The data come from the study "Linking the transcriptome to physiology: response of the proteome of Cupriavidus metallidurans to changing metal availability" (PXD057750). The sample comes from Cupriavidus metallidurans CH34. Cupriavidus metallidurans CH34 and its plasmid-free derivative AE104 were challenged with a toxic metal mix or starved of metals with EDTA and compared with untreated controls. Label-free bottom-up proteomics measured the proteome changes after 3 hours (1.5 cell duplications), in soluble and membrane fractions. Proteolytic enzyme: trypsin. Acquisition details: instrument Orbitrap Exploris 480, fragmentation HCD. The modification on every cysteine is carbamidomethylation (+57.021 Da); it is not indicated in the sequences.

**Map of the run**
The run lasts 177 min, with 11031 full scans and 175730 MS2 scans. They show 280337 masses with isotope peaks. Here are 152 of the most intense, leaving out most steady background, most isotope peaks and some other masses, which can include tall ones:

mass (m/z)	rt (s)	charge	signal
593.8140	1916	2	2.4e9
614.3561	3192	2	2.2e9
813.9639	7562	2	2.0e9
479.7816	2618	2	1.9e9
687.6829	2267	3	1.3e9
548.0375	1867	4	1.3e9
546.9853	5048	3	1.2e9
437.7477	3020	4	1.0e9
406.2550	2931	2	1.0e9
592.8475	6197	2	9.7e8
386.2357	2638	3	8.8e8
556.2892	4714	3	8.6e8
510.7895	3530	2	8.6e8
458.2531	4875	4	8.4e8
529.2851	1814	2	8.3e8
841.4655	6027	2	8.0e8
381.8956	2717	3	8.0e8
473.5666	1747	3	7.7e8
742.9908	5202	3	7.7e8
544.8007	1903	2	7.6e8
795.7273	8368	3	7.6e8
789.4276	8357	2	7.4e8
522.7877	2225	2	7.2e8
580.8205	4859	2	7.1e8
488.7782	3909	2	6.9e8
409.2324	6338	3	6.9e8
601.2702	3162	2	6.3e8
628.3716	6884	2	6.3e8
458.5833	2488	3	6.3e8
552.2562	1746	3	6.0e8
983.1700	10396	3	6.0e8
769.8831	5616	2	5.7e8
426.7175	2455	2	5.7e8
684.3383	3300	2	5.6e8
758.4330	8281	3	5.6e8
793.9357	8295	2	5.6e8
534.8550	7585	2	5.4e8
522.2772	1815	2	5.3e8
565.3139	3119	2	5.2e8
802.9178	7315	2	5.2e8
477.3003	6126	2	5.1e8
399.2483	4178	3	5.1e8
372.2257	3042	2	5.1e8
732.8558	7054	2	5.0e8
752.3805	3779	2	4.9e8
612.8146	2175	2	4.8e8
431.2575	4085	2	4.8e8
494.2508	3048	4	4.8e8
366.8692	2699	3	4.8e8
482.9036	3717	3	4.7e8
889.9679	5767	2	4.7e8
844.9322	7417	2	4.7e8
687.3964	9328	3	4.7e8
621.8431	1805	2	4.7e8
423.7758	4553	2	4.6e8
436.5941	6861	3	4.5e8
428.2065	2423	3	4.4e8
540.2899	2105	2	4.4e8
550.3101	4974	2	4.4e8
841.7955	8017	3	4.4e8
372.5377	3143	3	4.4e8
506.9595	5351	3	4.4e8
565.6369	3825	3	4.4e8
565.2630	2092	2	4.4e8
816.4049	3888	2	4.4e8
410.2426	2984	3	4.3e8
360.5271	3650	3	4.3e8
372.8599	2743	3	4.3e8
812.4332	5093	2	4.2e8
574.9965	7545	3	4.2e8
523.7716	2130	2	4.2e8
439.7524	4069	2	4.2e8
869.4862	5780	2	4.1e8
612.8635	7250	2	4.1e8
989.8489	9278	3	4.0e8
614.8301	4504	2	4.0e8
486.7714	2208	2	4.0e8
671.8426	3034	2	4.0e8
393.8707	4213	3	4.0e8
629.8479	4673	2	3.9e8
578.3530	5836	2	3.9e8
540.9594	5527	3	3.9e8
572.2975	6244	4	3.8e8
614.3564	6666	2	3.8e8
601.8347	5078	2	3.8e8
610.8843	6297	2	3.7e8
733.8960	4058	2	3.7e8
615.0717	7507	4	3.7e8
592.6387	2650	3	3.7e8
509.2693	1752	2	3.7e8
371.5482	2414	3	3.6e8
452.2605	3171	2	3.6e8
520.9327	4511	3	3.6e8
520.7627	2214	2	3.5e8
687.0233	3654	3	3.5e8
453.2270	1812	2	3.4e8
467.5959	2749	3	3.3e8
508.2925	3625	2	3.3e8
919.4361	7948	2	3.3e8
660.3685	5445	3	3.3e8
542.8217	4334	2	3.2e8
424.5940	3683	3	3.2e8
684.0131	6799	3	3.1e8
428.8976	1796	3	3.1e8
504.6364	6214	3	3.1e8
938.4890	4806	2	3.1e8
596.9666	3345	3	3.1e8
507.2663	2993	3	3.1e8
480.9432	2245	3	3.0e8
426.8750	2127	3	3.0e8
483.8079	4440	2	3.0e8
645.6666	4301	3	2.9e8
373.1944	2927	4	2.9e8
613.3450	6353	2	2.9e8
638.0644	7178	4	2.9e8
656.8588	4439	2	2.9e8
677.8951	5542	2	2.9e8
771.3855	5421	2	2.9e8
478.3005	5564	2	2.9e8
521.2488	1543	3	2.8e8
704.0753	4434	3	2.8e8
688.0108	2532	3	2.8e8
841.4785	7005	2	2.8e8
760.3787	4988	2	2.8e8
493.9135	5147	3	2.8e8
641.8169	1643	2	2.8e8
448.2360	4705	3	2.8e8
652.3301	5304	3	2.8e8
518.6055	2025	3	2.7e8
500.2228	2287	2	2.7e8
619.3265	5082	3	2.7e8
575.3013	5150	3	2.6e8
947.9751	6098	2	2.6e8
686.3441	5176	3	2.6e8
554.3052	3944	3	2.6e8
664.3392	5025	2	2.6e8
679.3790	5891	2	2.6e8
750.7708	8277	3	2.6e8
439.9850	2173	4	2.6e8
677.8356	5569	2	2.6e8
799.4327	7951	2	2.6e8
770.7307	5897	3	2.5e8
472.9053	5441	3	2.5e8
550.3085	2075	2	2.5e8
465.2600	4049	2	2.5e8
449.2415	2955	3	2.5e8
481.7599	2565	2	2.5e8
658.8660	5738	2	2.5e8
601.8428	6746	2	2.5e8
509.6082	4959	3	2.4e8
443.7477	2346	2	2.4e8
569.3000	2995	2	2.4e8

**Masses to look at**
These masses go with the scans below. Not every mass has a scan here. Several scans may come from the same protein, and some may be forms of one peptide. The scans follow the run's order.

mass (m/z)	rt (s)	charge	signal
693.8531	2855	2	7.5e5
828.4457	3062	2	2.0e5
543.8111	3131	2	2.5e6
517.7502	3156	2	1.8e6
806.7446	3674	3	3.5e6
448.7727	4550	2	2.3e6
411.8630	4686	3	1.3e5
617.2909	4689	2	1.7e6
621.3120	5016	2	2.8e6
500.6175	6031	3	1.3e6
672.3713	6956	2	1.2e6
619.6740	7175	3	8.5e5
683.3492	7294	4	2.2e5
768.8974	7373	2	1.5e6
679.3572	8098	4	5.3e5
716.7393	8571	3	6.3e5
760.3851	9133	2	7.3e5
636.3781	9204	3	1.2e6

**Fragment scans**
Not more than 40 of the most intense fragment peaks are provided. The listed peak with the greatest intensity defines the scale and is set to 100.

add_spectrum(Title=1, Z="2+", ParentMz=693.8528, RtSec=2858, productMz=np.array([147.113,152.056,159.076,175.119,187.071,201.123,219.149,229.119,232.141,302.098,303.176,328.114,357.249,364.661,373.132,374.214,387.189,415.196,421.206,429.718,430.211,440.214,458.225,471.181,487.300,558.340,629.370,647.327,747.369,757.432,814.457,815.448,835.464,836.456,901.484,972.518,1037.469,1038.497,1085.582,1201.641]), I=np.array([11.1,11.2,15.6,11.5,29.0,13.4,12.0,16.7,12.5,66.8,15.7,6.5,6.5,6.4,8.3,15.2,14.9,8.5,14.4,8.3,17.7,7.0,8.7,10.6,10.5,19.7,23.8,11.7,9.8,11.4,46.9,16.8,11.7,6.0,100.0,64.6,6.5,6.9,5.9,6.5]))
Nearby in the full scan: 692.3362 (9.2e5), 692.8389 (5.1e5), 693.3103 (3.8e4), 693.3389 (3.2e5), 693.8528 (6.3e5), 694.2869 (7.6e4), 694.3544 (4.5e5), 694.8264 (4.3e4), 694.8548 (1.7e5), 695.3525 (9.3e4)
Proposed peptides:
1) GEDLASGQAALAAGR - 0.99
Protein: Molybdopterin molybdenumtransferase (moeA, Q1LKK6)
Fragment annotation: 159.076 is a2, 175.119 is y1, 187.071 is b2, 201.123 is internal DL-CO, 229.119 is internal DL, 232.141 is y2, 302.098 is b3, 303.176 is y3, 374.214 is y4, 387.189 is internal DLAS, 487.300 is y5, 558.340 is y6, 629.370 is y7, 757.432 is y8, 814.457 is y9, 901.484 is y10, 972.518 is y11

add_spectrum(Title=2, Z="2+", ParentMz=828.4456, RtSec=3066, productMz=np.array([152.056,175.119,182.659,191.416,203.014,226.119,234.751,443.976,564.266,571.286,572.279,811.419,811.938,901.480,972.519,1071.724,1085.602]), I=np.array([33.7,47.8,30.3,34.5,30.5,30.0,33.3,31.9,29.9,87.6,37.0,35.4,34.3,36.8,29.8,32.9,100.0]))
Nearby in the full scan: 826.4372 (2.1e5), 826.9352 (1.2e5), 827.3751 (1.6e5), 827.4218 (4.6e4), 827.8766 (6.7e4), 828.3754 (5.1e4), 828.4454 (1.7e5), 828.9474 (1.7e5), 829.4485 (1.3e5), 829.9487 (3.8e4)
Relative to scan 1, the neutral mass is about 269.19 Da heavier. Recurring here: scan 1's y1, y10 and y11. Shifted by that mass: scan 1's b3 to 571.286 (b5 here).
Proposed peptides:
1) LRGEDLASGQAALAAGR - 0.90
Protein: Molybdopterin molybdenumtransferase (moeA, Q1LKK6)
Fragment annotation: 175.119 is y1, 571.286 is b5, 901.480 is y10, 972.519 is y11, 1085.602 is y12

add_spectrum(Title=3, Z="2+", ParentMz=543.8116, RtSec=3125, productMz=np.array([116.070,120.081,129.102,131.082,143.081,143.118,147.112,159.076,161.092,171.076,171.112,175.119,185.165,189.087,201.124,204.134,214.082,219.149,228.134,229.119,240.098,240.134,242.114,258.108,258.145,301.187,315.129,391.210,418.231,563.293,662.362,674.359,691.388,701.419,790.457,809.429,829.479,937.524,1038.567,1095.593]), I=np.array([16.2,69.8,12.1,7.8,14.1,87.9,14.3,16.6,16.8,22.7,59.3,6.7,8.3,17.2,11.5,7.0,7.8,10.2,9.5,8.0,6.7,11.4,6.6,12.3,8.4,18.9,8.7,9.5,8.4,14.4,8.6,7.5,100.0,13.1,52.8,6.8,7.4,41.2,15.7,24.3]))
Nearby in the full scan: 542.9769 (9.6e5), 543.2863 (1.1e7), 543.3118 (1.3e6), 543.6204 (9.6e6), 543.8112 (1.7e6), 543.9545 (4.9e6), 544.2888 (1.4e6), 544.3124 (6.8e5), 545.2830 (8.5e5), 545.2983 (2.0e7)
Proposed peptides:
1) ASVQALVAAEK - 0.90
Protein: Transcriptional regulator, GntR family (Rmet_4615, Q1LEE9)
Fragment annotation: 129.102 is y1-H2O, 131.082 is a2, 147.112 is y1, 159.076 is b2, 240.134 is b3-H2O, 258.145 is b3, 418.231 is y4, 701.419 is y7, 829.479 is y8
Likely interfering peptide: VASTSSGTFVFSRPGK, 3+, precursor 543.29. Ions: 171.112 is b2, 204.134 is y2, 301.187 is y3, 691.388 is y6, 790.457 is y7, 937.524 is y8, 1038.567 is y9, 1095.593 is y10

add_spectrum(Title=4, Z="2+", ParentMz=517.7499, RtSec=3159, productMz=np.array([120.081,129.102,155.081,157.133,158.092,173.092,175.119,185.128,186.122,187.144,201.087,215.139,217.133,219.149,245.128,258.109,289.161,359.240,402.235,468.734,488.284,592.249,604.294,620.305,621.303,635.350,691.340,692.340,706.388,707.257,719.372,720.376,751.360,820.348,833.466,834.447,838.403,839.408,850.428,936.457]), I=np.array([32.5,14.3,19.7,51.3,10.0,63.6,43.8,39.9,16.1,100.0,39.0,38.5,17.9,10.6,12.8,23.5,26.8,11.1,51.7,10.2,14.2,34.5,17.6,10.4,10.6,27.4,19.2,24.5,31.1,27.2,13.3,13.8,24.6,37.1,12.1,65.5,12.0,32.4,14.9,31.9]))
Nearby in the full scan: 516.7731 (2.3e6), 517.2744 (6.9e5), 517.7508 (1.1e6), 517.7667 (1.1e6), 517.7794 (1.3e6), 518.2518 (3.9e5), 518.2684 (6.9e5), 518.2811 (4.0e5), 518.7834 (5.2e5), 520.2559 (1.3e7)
Proposed peptides:
1) TLLDMGDNR - 0.75
Protein: Transcriptional regulator, GntR family (Rmet_4615, Q1LEE9), if the peptide is right
Fragment annotation: 158.092 is y1-NH3, 175.119 is y1, 187.144 is a2, 215.139 is b2, 289.161 is y2, 592.249 is y5
Likely interfering peptide: AEGAAFEALR, 2+, precursor 517.77. Ions: 201.087 is b2, 258.109 is b3, 359.240 is y3, 488.284 is y4, 635.350 is y5, 706.388 is y6, 834.447 is y8

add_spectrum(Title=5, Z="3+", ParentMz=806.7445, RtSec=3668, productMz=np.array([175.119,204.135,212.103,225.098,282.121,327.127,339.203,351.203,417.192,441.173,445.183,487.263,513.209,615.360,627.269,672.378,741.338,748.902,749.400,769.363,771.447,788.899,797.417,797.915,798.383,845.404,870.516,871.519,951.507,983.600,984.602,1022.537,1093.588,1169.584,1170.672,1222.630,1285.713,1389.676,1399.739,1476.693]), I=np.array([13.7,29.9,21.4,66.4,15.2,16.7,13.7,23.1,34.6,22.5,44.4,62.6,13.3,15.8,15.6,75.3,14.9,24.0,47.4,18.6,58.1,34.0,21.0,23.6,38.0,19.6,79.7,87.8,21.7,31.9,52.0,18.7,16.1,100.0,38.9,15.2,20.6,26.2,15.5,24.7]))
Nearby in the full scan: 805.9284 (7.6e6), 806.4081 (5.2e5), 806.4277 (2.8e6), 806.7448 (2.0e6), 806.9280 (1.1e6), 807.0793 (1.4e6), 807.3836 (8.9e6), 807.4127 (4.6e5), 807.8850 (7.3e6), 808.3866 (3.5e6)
Proposed peptides:
1) IATAVQAGEPDAAEAAGAAHVQNVR with an M+1 precursor - 0.90
Protein: Transcriptional regulator, GntR family (Rmet_4615, Q1LEE9)
Fragment annotation: 175.119 is y1, 339.203 is b4-H2O, 615.360 is y5, 788.899 is y16++, 951.507 is y9, 1022.537 is y10, 1093.588 is y11, 1222.630 is y12

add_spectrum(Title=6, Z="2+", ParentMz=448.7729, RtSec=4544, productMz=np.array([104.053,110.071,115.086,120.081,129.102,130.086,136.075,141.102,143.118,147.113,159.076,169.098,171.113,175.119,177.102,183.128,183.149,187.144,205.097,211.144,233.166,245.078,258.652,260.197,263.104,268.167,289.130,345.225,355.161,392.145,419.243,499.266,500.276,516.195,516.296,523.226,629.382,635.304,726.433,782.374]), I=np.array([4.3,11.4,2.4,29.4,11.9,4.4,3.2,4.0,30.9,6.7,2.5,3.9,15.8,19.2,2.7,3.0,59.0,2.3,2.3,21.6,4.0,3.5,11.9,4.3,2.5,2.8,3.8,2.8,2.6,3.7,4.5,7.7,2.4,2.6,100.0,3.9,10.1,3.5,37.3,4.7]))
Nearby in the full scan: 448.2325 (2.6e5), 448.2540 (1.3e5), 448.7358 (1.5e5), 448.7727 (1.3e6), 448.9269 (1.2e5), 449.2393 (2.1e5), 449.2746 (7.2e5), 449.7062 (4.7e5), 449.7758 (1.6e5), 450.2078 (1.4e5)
Proposed peptides:
1) VAPLPLMR - 0.99
Protein: Molybdopterin molybdenumtransferase (moeA, Q1LKK6)
Fragment annotation: 104.053 is imm. M, 141.102 is internal AP-CO, 143.118 is a2, 169.098 is internal AP, 171.113 is b2, 175.119 is y1, 183.149 is internal PL-CO, 211.144 is internal PL, 258.652 is y4++, 268.167 is b3, 289.130 is y2-NH3, 419.243 is y3, 499.266 is y4-NH3, 516.296 is y4, 629.382 is y5, 726.433 is y6

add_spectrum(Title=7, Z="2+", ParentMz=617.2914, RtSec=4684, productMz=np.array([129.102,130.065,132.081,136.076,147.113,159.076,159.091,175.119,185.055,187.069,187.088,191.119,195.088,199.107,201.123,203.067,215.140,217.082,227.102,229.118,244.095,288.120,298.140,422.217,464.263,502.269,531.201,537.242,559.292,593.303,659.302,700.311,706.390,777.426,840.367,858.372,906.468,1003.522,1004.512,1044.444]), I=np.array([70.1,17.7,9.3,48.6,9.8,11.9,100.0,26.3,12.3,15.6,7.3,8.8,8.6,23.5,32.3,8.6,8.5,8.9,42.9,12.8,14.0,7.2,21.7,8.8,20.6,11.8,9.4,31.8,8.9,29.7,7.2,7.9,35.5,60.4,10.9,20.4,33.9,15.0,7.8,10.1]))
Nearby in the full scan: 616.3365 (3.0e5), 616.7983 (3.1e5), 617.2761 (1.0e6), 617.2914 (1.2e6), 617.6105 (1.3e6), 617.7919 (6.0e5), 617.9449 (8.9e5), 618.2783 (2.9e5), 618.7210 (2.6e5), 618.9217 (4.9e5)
Proposed peptides:
1) DDPEALEAAFR - 0.99
Protein: Molybdopterin molybdenumtransferase (moeA, Q1LKK6)
Fragment annotation: 175.119 is y1, 203.067 is a2, 298.140 is internal PEA, 464.263 is y4, 502.269 is y9++, 593.303 is y5, 706.390 is y6, 777.426 is y7, 906.468 is y8, 1003.522 is y9

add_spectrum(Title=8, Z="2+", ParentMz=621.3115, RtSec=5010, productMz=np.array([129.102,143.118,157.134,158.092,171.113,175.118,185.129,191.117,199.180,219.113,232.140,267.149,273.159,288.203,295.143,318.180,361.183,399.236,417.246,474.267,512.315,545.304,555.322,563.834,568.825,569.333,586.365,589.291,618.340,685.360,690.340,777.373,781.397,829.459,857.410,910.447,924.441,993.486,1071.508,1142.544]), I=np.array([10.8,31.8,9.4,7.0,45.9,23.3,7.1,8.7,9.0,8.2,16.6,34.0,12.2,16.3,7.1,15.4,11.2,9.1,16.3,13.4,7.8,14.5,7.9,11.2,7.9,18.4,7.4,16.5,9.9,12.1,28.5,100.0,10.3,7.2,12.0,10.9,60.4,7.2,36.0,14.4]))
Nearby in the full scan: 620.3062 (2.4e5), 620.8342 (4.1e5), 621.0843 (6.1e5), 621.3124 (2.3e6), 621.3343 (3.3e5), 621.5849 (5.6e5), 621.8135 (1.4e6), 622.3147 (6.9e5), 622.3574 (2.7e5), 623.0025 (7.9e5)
Proposed peptides:
1) VAFFSTGDELR - 0.99
Protein: Molybdopterin molybdenumtransferase (moeA, Q1LKK6)
Fragment annotation: 143.118 is a2, 158.092 is y1-NH3, 171.113 is b2, 175.118 is y1, 191.117 is internal AF-CO, 219.113 is internal AF, 267.149 is internal FF-CO, 288.203 is y2, 295.143 is internal FF, 318.180 is b3, 399.236 is y3-H2O, 417.246 is y3, 589.291 is y5, 690.340 is y6, 777.373 is y7, 924.441 is y8, 1071.508 is y9, 1142.544 is y10

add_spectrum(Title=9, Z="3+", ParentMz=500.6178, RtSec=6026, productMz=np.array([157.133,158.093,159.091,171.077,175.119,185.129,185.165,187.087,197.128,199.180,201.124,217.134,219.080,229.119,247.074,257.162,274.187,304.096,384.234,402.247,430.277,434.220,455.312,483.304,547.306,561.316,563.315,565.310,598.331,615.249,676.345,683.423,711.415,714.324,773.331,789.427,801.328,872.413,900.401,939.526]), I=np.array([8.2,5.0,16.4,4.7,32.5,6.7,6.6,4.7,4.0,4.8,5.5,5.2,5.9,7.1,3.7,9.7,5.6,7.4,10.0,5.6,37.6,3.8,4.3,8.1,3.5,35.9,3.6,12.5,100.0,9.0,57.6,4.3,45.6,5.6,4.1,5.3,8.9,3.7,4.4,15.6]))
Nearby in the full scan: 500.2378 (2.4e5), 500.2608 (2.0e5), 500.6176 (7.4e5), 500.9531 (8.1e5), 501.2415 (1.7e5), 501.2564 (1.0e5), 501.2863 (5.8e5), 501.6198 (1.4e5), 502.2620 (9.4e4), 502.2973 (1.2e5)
Proposed peptides:
1) RLNVDLIDMGVVR - 0.99
Protein: Molybdopterin molybdenumtransferase (moeA, Q1LKK6)
Fragment annotation: 158.093 is y1-NH3, 175.119 is y1, 201.124 is internal DL-CO, 219.080 is internal DM-CO, 229.119 is internal DL, 247.074 is internal DM, 257.162 is y2-NH3, 274.187 is y2, 304.096 is internal DMG, 384.234 is b3, 430.277 is y4, 455.312 is a4, 483.304 is b4, 561.316 is y5, 598.331 is b5, 676.345 is y6, 683.423 is a6, 711.415 is b6, 789.427 is y7, 939.526 is b8

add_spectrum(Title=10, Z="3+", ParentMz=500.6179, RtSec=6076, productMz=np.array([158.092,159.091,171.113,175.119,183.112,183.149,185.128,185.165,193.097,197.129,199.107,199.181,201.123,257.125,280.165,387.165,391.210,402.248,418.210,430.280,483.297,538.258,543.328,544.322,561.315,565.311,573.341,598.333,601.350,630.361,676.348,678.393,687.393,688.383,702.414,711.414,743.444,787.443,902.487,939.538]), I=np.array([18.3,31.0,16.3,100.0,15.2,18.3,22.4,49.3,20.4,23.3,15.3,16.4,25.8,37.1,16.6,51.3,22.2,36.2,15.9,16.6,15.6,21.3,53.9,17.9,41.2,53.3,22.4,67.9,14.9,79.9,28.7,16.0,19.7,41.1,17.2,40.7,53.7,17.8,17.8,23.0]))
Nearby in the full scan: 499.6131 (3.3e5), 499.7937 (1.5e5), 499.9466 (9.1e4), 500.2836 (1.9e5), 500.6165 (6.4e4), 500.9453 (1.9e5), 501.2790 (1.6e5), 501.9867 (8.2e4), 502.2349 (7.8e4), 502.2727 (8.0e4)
The same precursor as scan 9. Recurring here: that scan's b4, b5, b6, b8, y1, y4, y5 and y6.
Proposed peptides:
1) RLNVDLIDMGVVR - 0.99
Protein: Molybdopterin molybdenumtransferase (moeA, Q1LKK6)
Fragment annotation: 158.092 is y1-NH3, 175.119 is y1, 430.280 is y4, 483.297 is b4, 561.315 is y5, 598.333 is b5, 676.348 is y6, 711.414 is b6, 939.538 is b8

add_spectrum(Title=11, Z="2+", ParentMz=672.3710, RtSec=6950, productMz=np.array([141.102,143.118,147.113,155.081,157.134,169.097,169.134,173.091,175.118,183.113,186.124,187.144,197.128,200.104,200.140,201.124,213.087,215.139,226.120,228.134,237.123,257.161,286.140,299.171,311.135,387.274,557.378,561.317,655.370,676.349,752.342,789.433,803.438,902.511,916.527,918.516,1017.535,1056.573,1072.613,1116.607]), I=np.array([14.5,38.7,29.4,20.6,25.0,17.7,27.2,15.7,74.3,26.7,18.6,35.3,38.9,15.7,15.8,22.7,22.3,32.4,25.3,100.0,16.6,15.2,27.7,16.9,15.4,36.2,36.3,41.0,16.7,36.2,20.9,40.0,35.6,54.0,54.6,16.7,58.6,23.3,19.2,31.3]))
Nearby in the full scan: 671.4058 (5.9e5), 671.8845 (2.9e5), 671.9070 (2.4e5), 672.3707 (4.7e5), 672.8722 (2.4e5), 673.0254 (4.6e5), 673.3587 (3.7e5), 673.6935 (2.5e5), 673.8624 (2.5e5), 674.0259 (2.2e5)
Against scan 9, this peptide measures about 156.10 Da lighter. The peaks in common include that scan's y1, y5, y6 and y7. Moved by the same mass: scan 9's b3 to 228.134 (b2 here).
Proposed peptides:
1) LNVDLIDMGVVR - 0.99
Protein: Molybdopterin molybdenumtransferase (moeA, Q1LKK6)
Fragment annotation: 175.118 is y1, 200.140 is a2, 228.134 is b2, 257.161 is y2-NH3, 561.317 is y5, 676.349 is y6, 789.433 is y7, 902.511 is y8, 1017.535 is y9, 1116.607 is y10

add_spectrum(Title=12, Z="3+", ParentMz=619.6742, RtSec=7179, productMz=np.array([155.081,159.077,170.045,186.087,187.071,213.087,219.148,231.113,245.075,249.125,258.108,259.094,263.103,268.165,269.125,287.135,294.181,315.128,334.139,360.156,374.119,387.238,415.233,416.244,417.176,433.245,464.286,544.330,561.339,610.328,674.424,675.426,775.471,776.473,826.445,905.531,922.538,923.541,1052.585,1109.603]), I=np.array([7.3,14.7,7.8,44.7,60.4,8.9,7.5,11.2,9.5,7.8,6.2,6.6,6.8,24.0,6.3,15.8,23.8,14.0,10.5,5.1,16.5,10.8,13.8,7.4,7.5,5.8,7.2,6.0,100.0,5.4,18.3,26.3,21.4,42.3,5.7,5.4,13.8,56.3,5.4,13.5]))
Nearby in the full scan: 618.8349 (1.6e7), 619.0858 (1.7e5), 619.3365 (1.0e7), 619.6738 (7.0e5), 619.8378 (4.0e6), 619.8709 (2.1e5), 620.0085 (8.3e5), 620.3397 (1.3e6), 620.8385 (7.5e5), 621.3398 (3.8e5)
Proposed peptides:
1) RLSLQETLDVLDVAER - 0.30
Protein: Transcriptional regulator, GntR family (Rmet_4615, Q1LEE9), if the peptide is right
Fragment annotation: 287.135 is y2-NH3, 923.541 is b8-H2O
Likely interfering peptide: GAGEFTLPGLFK, 2+, precursor 618.83. Ions: 186.087 is b3, 294.181 is y2, 315.128 is b4, 464.286 is y4, 561.339 is y5, 674.424 is y6, 775.471 is y7, 922.538 is y8

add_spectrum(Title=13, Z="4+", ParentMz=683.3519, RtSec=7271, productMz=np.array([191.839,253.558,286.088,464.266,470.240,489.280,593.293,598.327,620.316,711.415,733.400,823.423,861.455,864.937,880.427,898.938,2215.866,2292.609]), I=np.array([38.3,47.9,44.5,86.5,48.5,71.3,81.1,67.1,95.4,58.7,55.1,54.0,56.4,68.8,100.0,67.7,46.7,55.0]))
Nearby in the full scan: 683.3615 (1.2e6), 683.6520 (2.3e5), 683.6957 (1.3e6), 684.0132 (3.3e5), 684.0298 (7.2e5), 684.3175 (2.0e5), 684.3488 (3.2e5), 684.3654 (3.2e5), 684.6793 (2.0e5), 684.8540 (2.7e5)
Proposed peptides:
1) RLNVDLIDM(ox)GVVRDDPEALEAAFR - 0.60
2) KVETYLKDYDTNGLDIQIMSQVR with an M+1 precursor - 0.15
More than one sequence is compatible with the scan.
Protein: Molybdopterin molybdenumtransferase (moeA, Q1LKK6), if the peptide is right
Fragment annotation for the first candidate: 464.266 is y4, 593.293 is y5, 598.327 is b5, 711.415 is b6

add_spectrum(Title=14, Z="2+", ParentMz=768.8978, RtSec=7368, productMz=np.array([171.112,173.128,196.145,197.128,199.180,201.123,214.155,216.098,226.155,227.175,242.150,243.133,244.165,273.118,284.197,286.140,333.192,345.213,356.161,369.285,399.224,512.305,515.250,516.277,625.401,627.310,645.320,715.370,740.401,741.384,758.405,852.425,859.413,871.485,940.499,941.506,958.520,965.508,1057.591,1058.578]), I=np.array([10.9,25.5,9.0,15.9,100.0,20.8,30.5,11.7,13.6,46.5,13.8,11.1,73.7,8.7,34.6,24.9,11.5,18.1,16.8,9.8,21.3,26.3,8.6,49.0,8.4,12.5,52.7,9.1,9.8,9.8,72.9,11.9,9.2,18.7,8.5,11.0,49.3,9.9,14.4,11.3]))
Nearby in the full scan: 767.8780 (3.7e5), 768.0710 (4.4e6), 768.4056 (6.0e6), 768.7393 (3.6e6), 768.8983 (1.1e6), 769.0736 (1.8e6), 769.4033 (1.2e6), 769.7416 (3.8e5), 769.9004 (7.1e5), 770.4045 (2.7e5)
Proposed peptides:
1) QIMAQLGDVTFWK - 0.90
Protein: Molybdopterin molybdenumtransferase (moeA, Q1LKK6)
Fragment annotation: 214.155 is a2, 242.150 is b2, 333.192 is y2, 356.161 is b3-NH3, 852.425 is y7, 965.508 is y8
Likely interfering peptide: IIGIDLGTTNSCVSILEGNTPK, 3+, precursor 768.07. Ions: 227.175 is b2, 244.165 is y2, 284.197 is b3, 345.213 is y3, 512.305 is b5, 516.277 is y5, 645.320 is y6, 758.405 is y7, 871.485 is y8, 958.520 is y9, 1057.591 is y10

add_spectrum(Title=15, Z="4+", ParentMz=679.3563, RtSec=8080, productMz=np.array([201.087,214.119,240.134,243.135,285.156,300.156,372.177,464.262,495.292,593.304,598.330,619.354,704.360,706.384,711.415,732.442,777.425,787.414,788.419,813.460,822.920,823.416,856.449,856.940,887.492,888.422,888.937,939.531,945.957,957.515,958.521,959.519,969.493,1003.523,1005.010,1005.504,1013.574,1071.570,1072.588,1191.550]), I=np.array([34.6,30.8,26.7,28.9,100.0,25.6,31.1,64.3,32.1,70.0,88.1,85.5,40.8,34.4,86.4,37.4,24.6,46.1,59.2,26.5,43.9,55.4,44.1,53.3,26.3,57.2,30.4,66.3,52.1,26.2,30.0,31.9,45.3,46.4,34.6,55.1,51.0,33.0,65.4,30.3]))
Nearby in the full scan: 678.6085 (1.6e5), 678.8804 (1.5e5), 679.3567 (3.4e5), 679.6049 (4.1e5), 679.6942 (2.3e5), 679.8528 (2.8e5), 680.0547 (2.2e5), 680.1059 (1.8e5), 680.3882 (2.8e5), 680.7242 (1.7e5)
Against scan 10, the neutral mass is about 1214.56 Da heavier. Shared peaks include that scan's b5, b6 and b8.
Proposed peptides:
1) RLNVDLIDMGVVRDDPEALEAAFR - 0.90
Protein: Molybdopterin molybdenumtransferase (moeA, Q1LKK6)
Fragment annotation: 464.262 is y4, 593.304 is y5, 598.330 is b5, 706.384 is y6, 711.415 is b6, 777.425 is y7, 822.920 is y15++, 823.416 is y15++ isotope, 856.449 is b15++, 939.531 is b8, 945.957 is y17++, 969.493 is b17++, 1003.523 is y9, 1005.010 is b18++, 1005.504 is b18++ isotope

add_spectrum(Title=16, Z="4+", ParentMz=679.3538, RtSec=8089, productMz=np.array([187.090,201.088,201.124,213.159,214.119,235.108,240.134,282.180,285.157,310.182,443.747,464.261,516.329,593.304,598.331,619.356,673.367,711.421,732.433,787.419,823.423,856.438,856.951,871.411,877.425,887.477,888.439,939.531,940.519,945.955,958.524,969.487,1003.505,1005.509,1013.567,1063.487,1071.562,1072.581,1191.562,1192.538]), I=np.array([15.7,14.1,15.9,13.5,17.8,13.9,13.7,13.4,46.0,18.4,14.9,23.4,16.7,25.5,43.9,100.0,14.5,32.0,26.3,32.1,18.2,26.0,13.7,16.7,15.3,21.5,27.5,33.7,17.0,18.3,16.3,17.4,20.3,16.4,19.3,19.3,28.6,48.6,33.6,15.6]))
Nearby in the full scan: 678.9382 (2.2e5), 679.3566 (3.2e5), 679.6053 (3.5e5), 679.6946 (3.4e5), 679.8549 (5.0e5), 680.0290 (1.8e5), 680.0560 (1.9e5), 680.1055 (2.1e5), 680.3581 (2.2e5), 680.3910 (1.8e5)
Same precursor as scan 15 and at about the same time. The peaks in common include scan 15's b6, b8, b15++, b17++, y4, y5, y9 and y17++.
Proposed peptides:
1) RLNVDLIDMGVVRDDPEALEAAFR - 0.90
Protein: Molybdopterin molybdenumtransferase (moeA, Q1LKK6)
Fragment annotation: 464.261 is y4, 593.304 is y5, 598.331 is b5, 711.421 is b6, 856.438 is b15++, 888.439 is y16++, 939.531 is b8, 945.955 is y17++, 969.487 is b17++, 1003.505 is y9
Likely interfering peptide: RVFIMDDADQLLPAYLR, 3+, precursor 679.36. Ions: 516.329 is b4, 619.356 is y5, 877.425 is b7, 1063.487 is b9

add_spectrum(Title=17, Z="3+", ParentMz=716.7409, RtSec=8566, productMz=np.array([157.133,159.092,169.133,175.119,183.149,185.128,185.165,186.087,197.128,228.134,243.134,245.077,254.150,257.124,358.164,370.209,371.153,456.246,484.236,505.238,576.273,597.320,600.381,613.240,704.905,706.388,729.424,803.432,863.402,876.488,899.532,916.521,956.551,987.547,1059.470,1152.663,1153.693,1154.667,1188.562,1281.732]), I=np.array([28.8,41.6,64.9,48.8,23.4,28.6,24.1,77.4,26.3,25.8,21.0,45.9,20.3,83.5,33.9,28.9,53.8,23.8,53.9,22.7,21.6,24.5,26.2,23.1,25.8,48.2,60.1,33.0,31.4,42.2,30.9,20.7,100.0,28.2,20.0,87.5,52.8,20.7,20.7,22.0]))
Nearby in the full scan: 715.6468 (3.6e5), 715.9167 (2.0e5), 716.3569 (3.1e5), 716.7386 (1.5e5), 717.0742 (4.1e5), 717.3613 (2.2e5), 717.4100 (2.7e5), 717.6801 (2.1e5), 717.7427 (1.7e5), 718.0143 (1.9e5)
Proposed peptides:
1) ANAIIGDVIEPVGGIEQLAIR - 0.99
Protein: Molybdopterin molybdenumtransferase (moeA, Q1LKK6)
Fragment annotation: 175.119 is y1, 186.087 is b2, 228.134 is internal GGI, 254.150 is internal PVG, 257.124 is b3, 370.209 is b4, 600.381 is y5, 729.424 is y6, 899.532 is y8, 956.551 is y9, 1152.663 is y11, 1281.732 is y12
Likely interfering peptide: DELMVFINPEVTWASENR, 3+, precursor 717.35. Ions: 245.077 is b2, 358.164 is b3, 505.238 is y4, 576.273 is y5, 863.402 is y7, 1188.562 is b10

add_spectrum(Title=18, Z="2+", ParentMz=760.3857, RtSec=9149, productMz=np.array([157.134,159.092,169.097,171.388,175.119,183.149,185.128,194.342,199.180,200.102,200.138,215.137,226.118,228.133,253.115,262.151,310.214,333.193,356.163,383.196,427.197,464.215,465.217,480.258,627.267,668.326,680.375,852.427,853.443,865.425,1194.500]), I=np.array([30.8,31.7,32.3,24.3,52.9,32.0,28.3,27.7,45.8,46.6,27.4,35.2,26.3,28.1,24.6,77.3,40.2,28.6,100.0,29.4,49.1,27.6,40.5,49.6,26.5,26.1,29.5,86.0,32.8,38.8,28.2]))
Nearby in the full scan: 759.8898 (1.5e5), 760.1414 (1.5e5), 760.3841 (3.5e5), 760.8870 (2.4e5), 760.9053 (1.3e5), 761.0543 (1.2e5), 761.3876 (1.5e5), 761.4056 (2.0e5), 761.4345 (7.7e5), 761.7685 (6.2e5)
Proposed peptides:
1) (pyro)-QIMAQLGDVTFWK - 0.99
Protein: Molybdopterin molybdenumtransferase (moeA, Q1LKK6)
Fragment annotation: 159.092 is imm. W, 333.193 is y2, 356.163 is b3, 427.197 is b4, 480.258 is y3, 680.375 is y5, 852.427 is y7

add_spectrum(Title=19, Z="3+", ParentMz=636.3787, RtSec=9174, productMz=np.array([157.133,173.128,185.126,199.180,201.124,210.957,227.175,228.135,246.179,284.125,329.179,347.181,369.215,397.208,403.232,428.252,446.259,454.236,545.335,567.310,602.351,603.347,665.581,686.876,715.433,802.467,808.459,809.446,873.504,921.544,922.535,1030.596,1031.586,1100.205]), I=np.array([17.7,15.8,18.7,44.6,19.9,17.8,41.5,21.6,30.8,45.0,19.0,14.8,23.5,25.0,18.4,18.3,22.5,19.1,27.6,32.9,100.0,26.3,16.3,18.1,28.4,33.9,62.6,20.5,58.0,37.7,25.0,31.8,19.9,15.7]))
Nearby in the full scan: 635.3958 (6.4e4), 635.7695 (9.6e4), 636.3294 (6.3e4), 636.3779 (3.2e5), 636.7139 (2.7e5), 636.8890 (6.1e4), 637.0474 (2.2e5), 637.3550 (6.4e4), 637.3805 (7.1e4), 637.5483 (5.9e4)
Proposed peptides:
1) ILQPADIGLLASLGVAEVK - 0.99
Protein: Molybdopterin molybdenumtransferase (moeA, Q1LKK6)
Fragment annotation: 157.133 is internal LA-CO, 173.128 is internal SL-CO, 185.126 is internal LA, 199.180 is a2, 201.124 is internal SL, 227.175 is b2, 228.135 is internal GVA, 246.179 is y2, 284.125 is internal PAD, 397.208 is internal PADI, 428.252 is y4-H2O, 446.259 is y4, 545.335 is y5, 567.310 is internal PADIGL, 602.351 is y6, 715.433 is y7, 802.467 is y8, 808.459 is b8, 873.504 is y9, 921.544 is b9

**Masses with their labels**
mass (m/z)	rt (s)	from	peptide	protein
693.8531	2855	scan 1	GEDLASGQAALAAGR	moeA
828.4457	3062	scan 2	LRGEDLASGQAALAAGR	moeA
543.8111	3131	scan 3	ASVQALVAAEK	Transcriptional regulator, GntR family (Q1LEE9)
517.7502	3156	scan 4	TLLDMGDNR (uncertain)	Transcriptional regulator, GntR family (Q1LEE9), if the peptide is right
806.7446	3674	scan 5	IATAVQAGEPDAAEAAGAAHVQNVR with an M+1 precursor	Transcriptional regulator, GntR family (Q1LEE9)
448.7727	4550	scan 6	VAPLPLMR	moeA
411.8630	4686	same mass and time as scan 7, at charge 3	DDPEALEAAFR	moeA
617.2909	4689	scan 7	DDPEALEAAFR	moeA
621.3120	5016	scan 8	VAFFSTGDELR	moeA
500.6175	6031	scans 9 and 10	RLNVDLIDMGVVR	moeA
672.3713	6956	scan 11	LNVDLIDMGVVR	moeA
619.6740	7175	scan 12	RLSLQETLDVLDVAER (only a guess)	Transcriptional regulator, GntR family (Q1LEE9), if the peptide is right
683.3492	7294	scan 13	RLNVDLIDM(ox)GVVRDDPEALEAAFR (uncertain)	moeA, if the peptide is right
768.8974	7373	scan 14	QIMAQLGDVTFWK	moeA
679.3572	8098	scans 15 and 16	RLNVDLIDMGVVRDDPEALEAAFR	moeA
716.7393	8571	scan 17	ANAIIGDVIEPVGGIEQLAIR	moeA
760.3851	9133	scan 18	(pyro)-QIMAQLGDVTFWK	moeA
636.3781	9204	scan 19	ILQPADIGLLASLGVAEVK	moeA

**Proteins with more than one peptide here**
- Scans 1, 2, 6, 7, 8, 9, 10, 11, 14, 15, 16, 17, 18 and 19: 11 peptides of Molybdopterin molybdenumtransferase (moeA, Q1LKK6). These scans cover residues 24-44, 155-190, 197-207, 232-255, 280-292 and 345-352 of its 428 residues. Scan 13 may belong here too.
- Scans 3 and 5: 2 peptides of Transcriptional regulator, GntR family (Rmet_4615, Q1LEE9). These scans cover residues 155-165 and 224-248 of its 254 residues. Scans 4 and 12 may belong here too.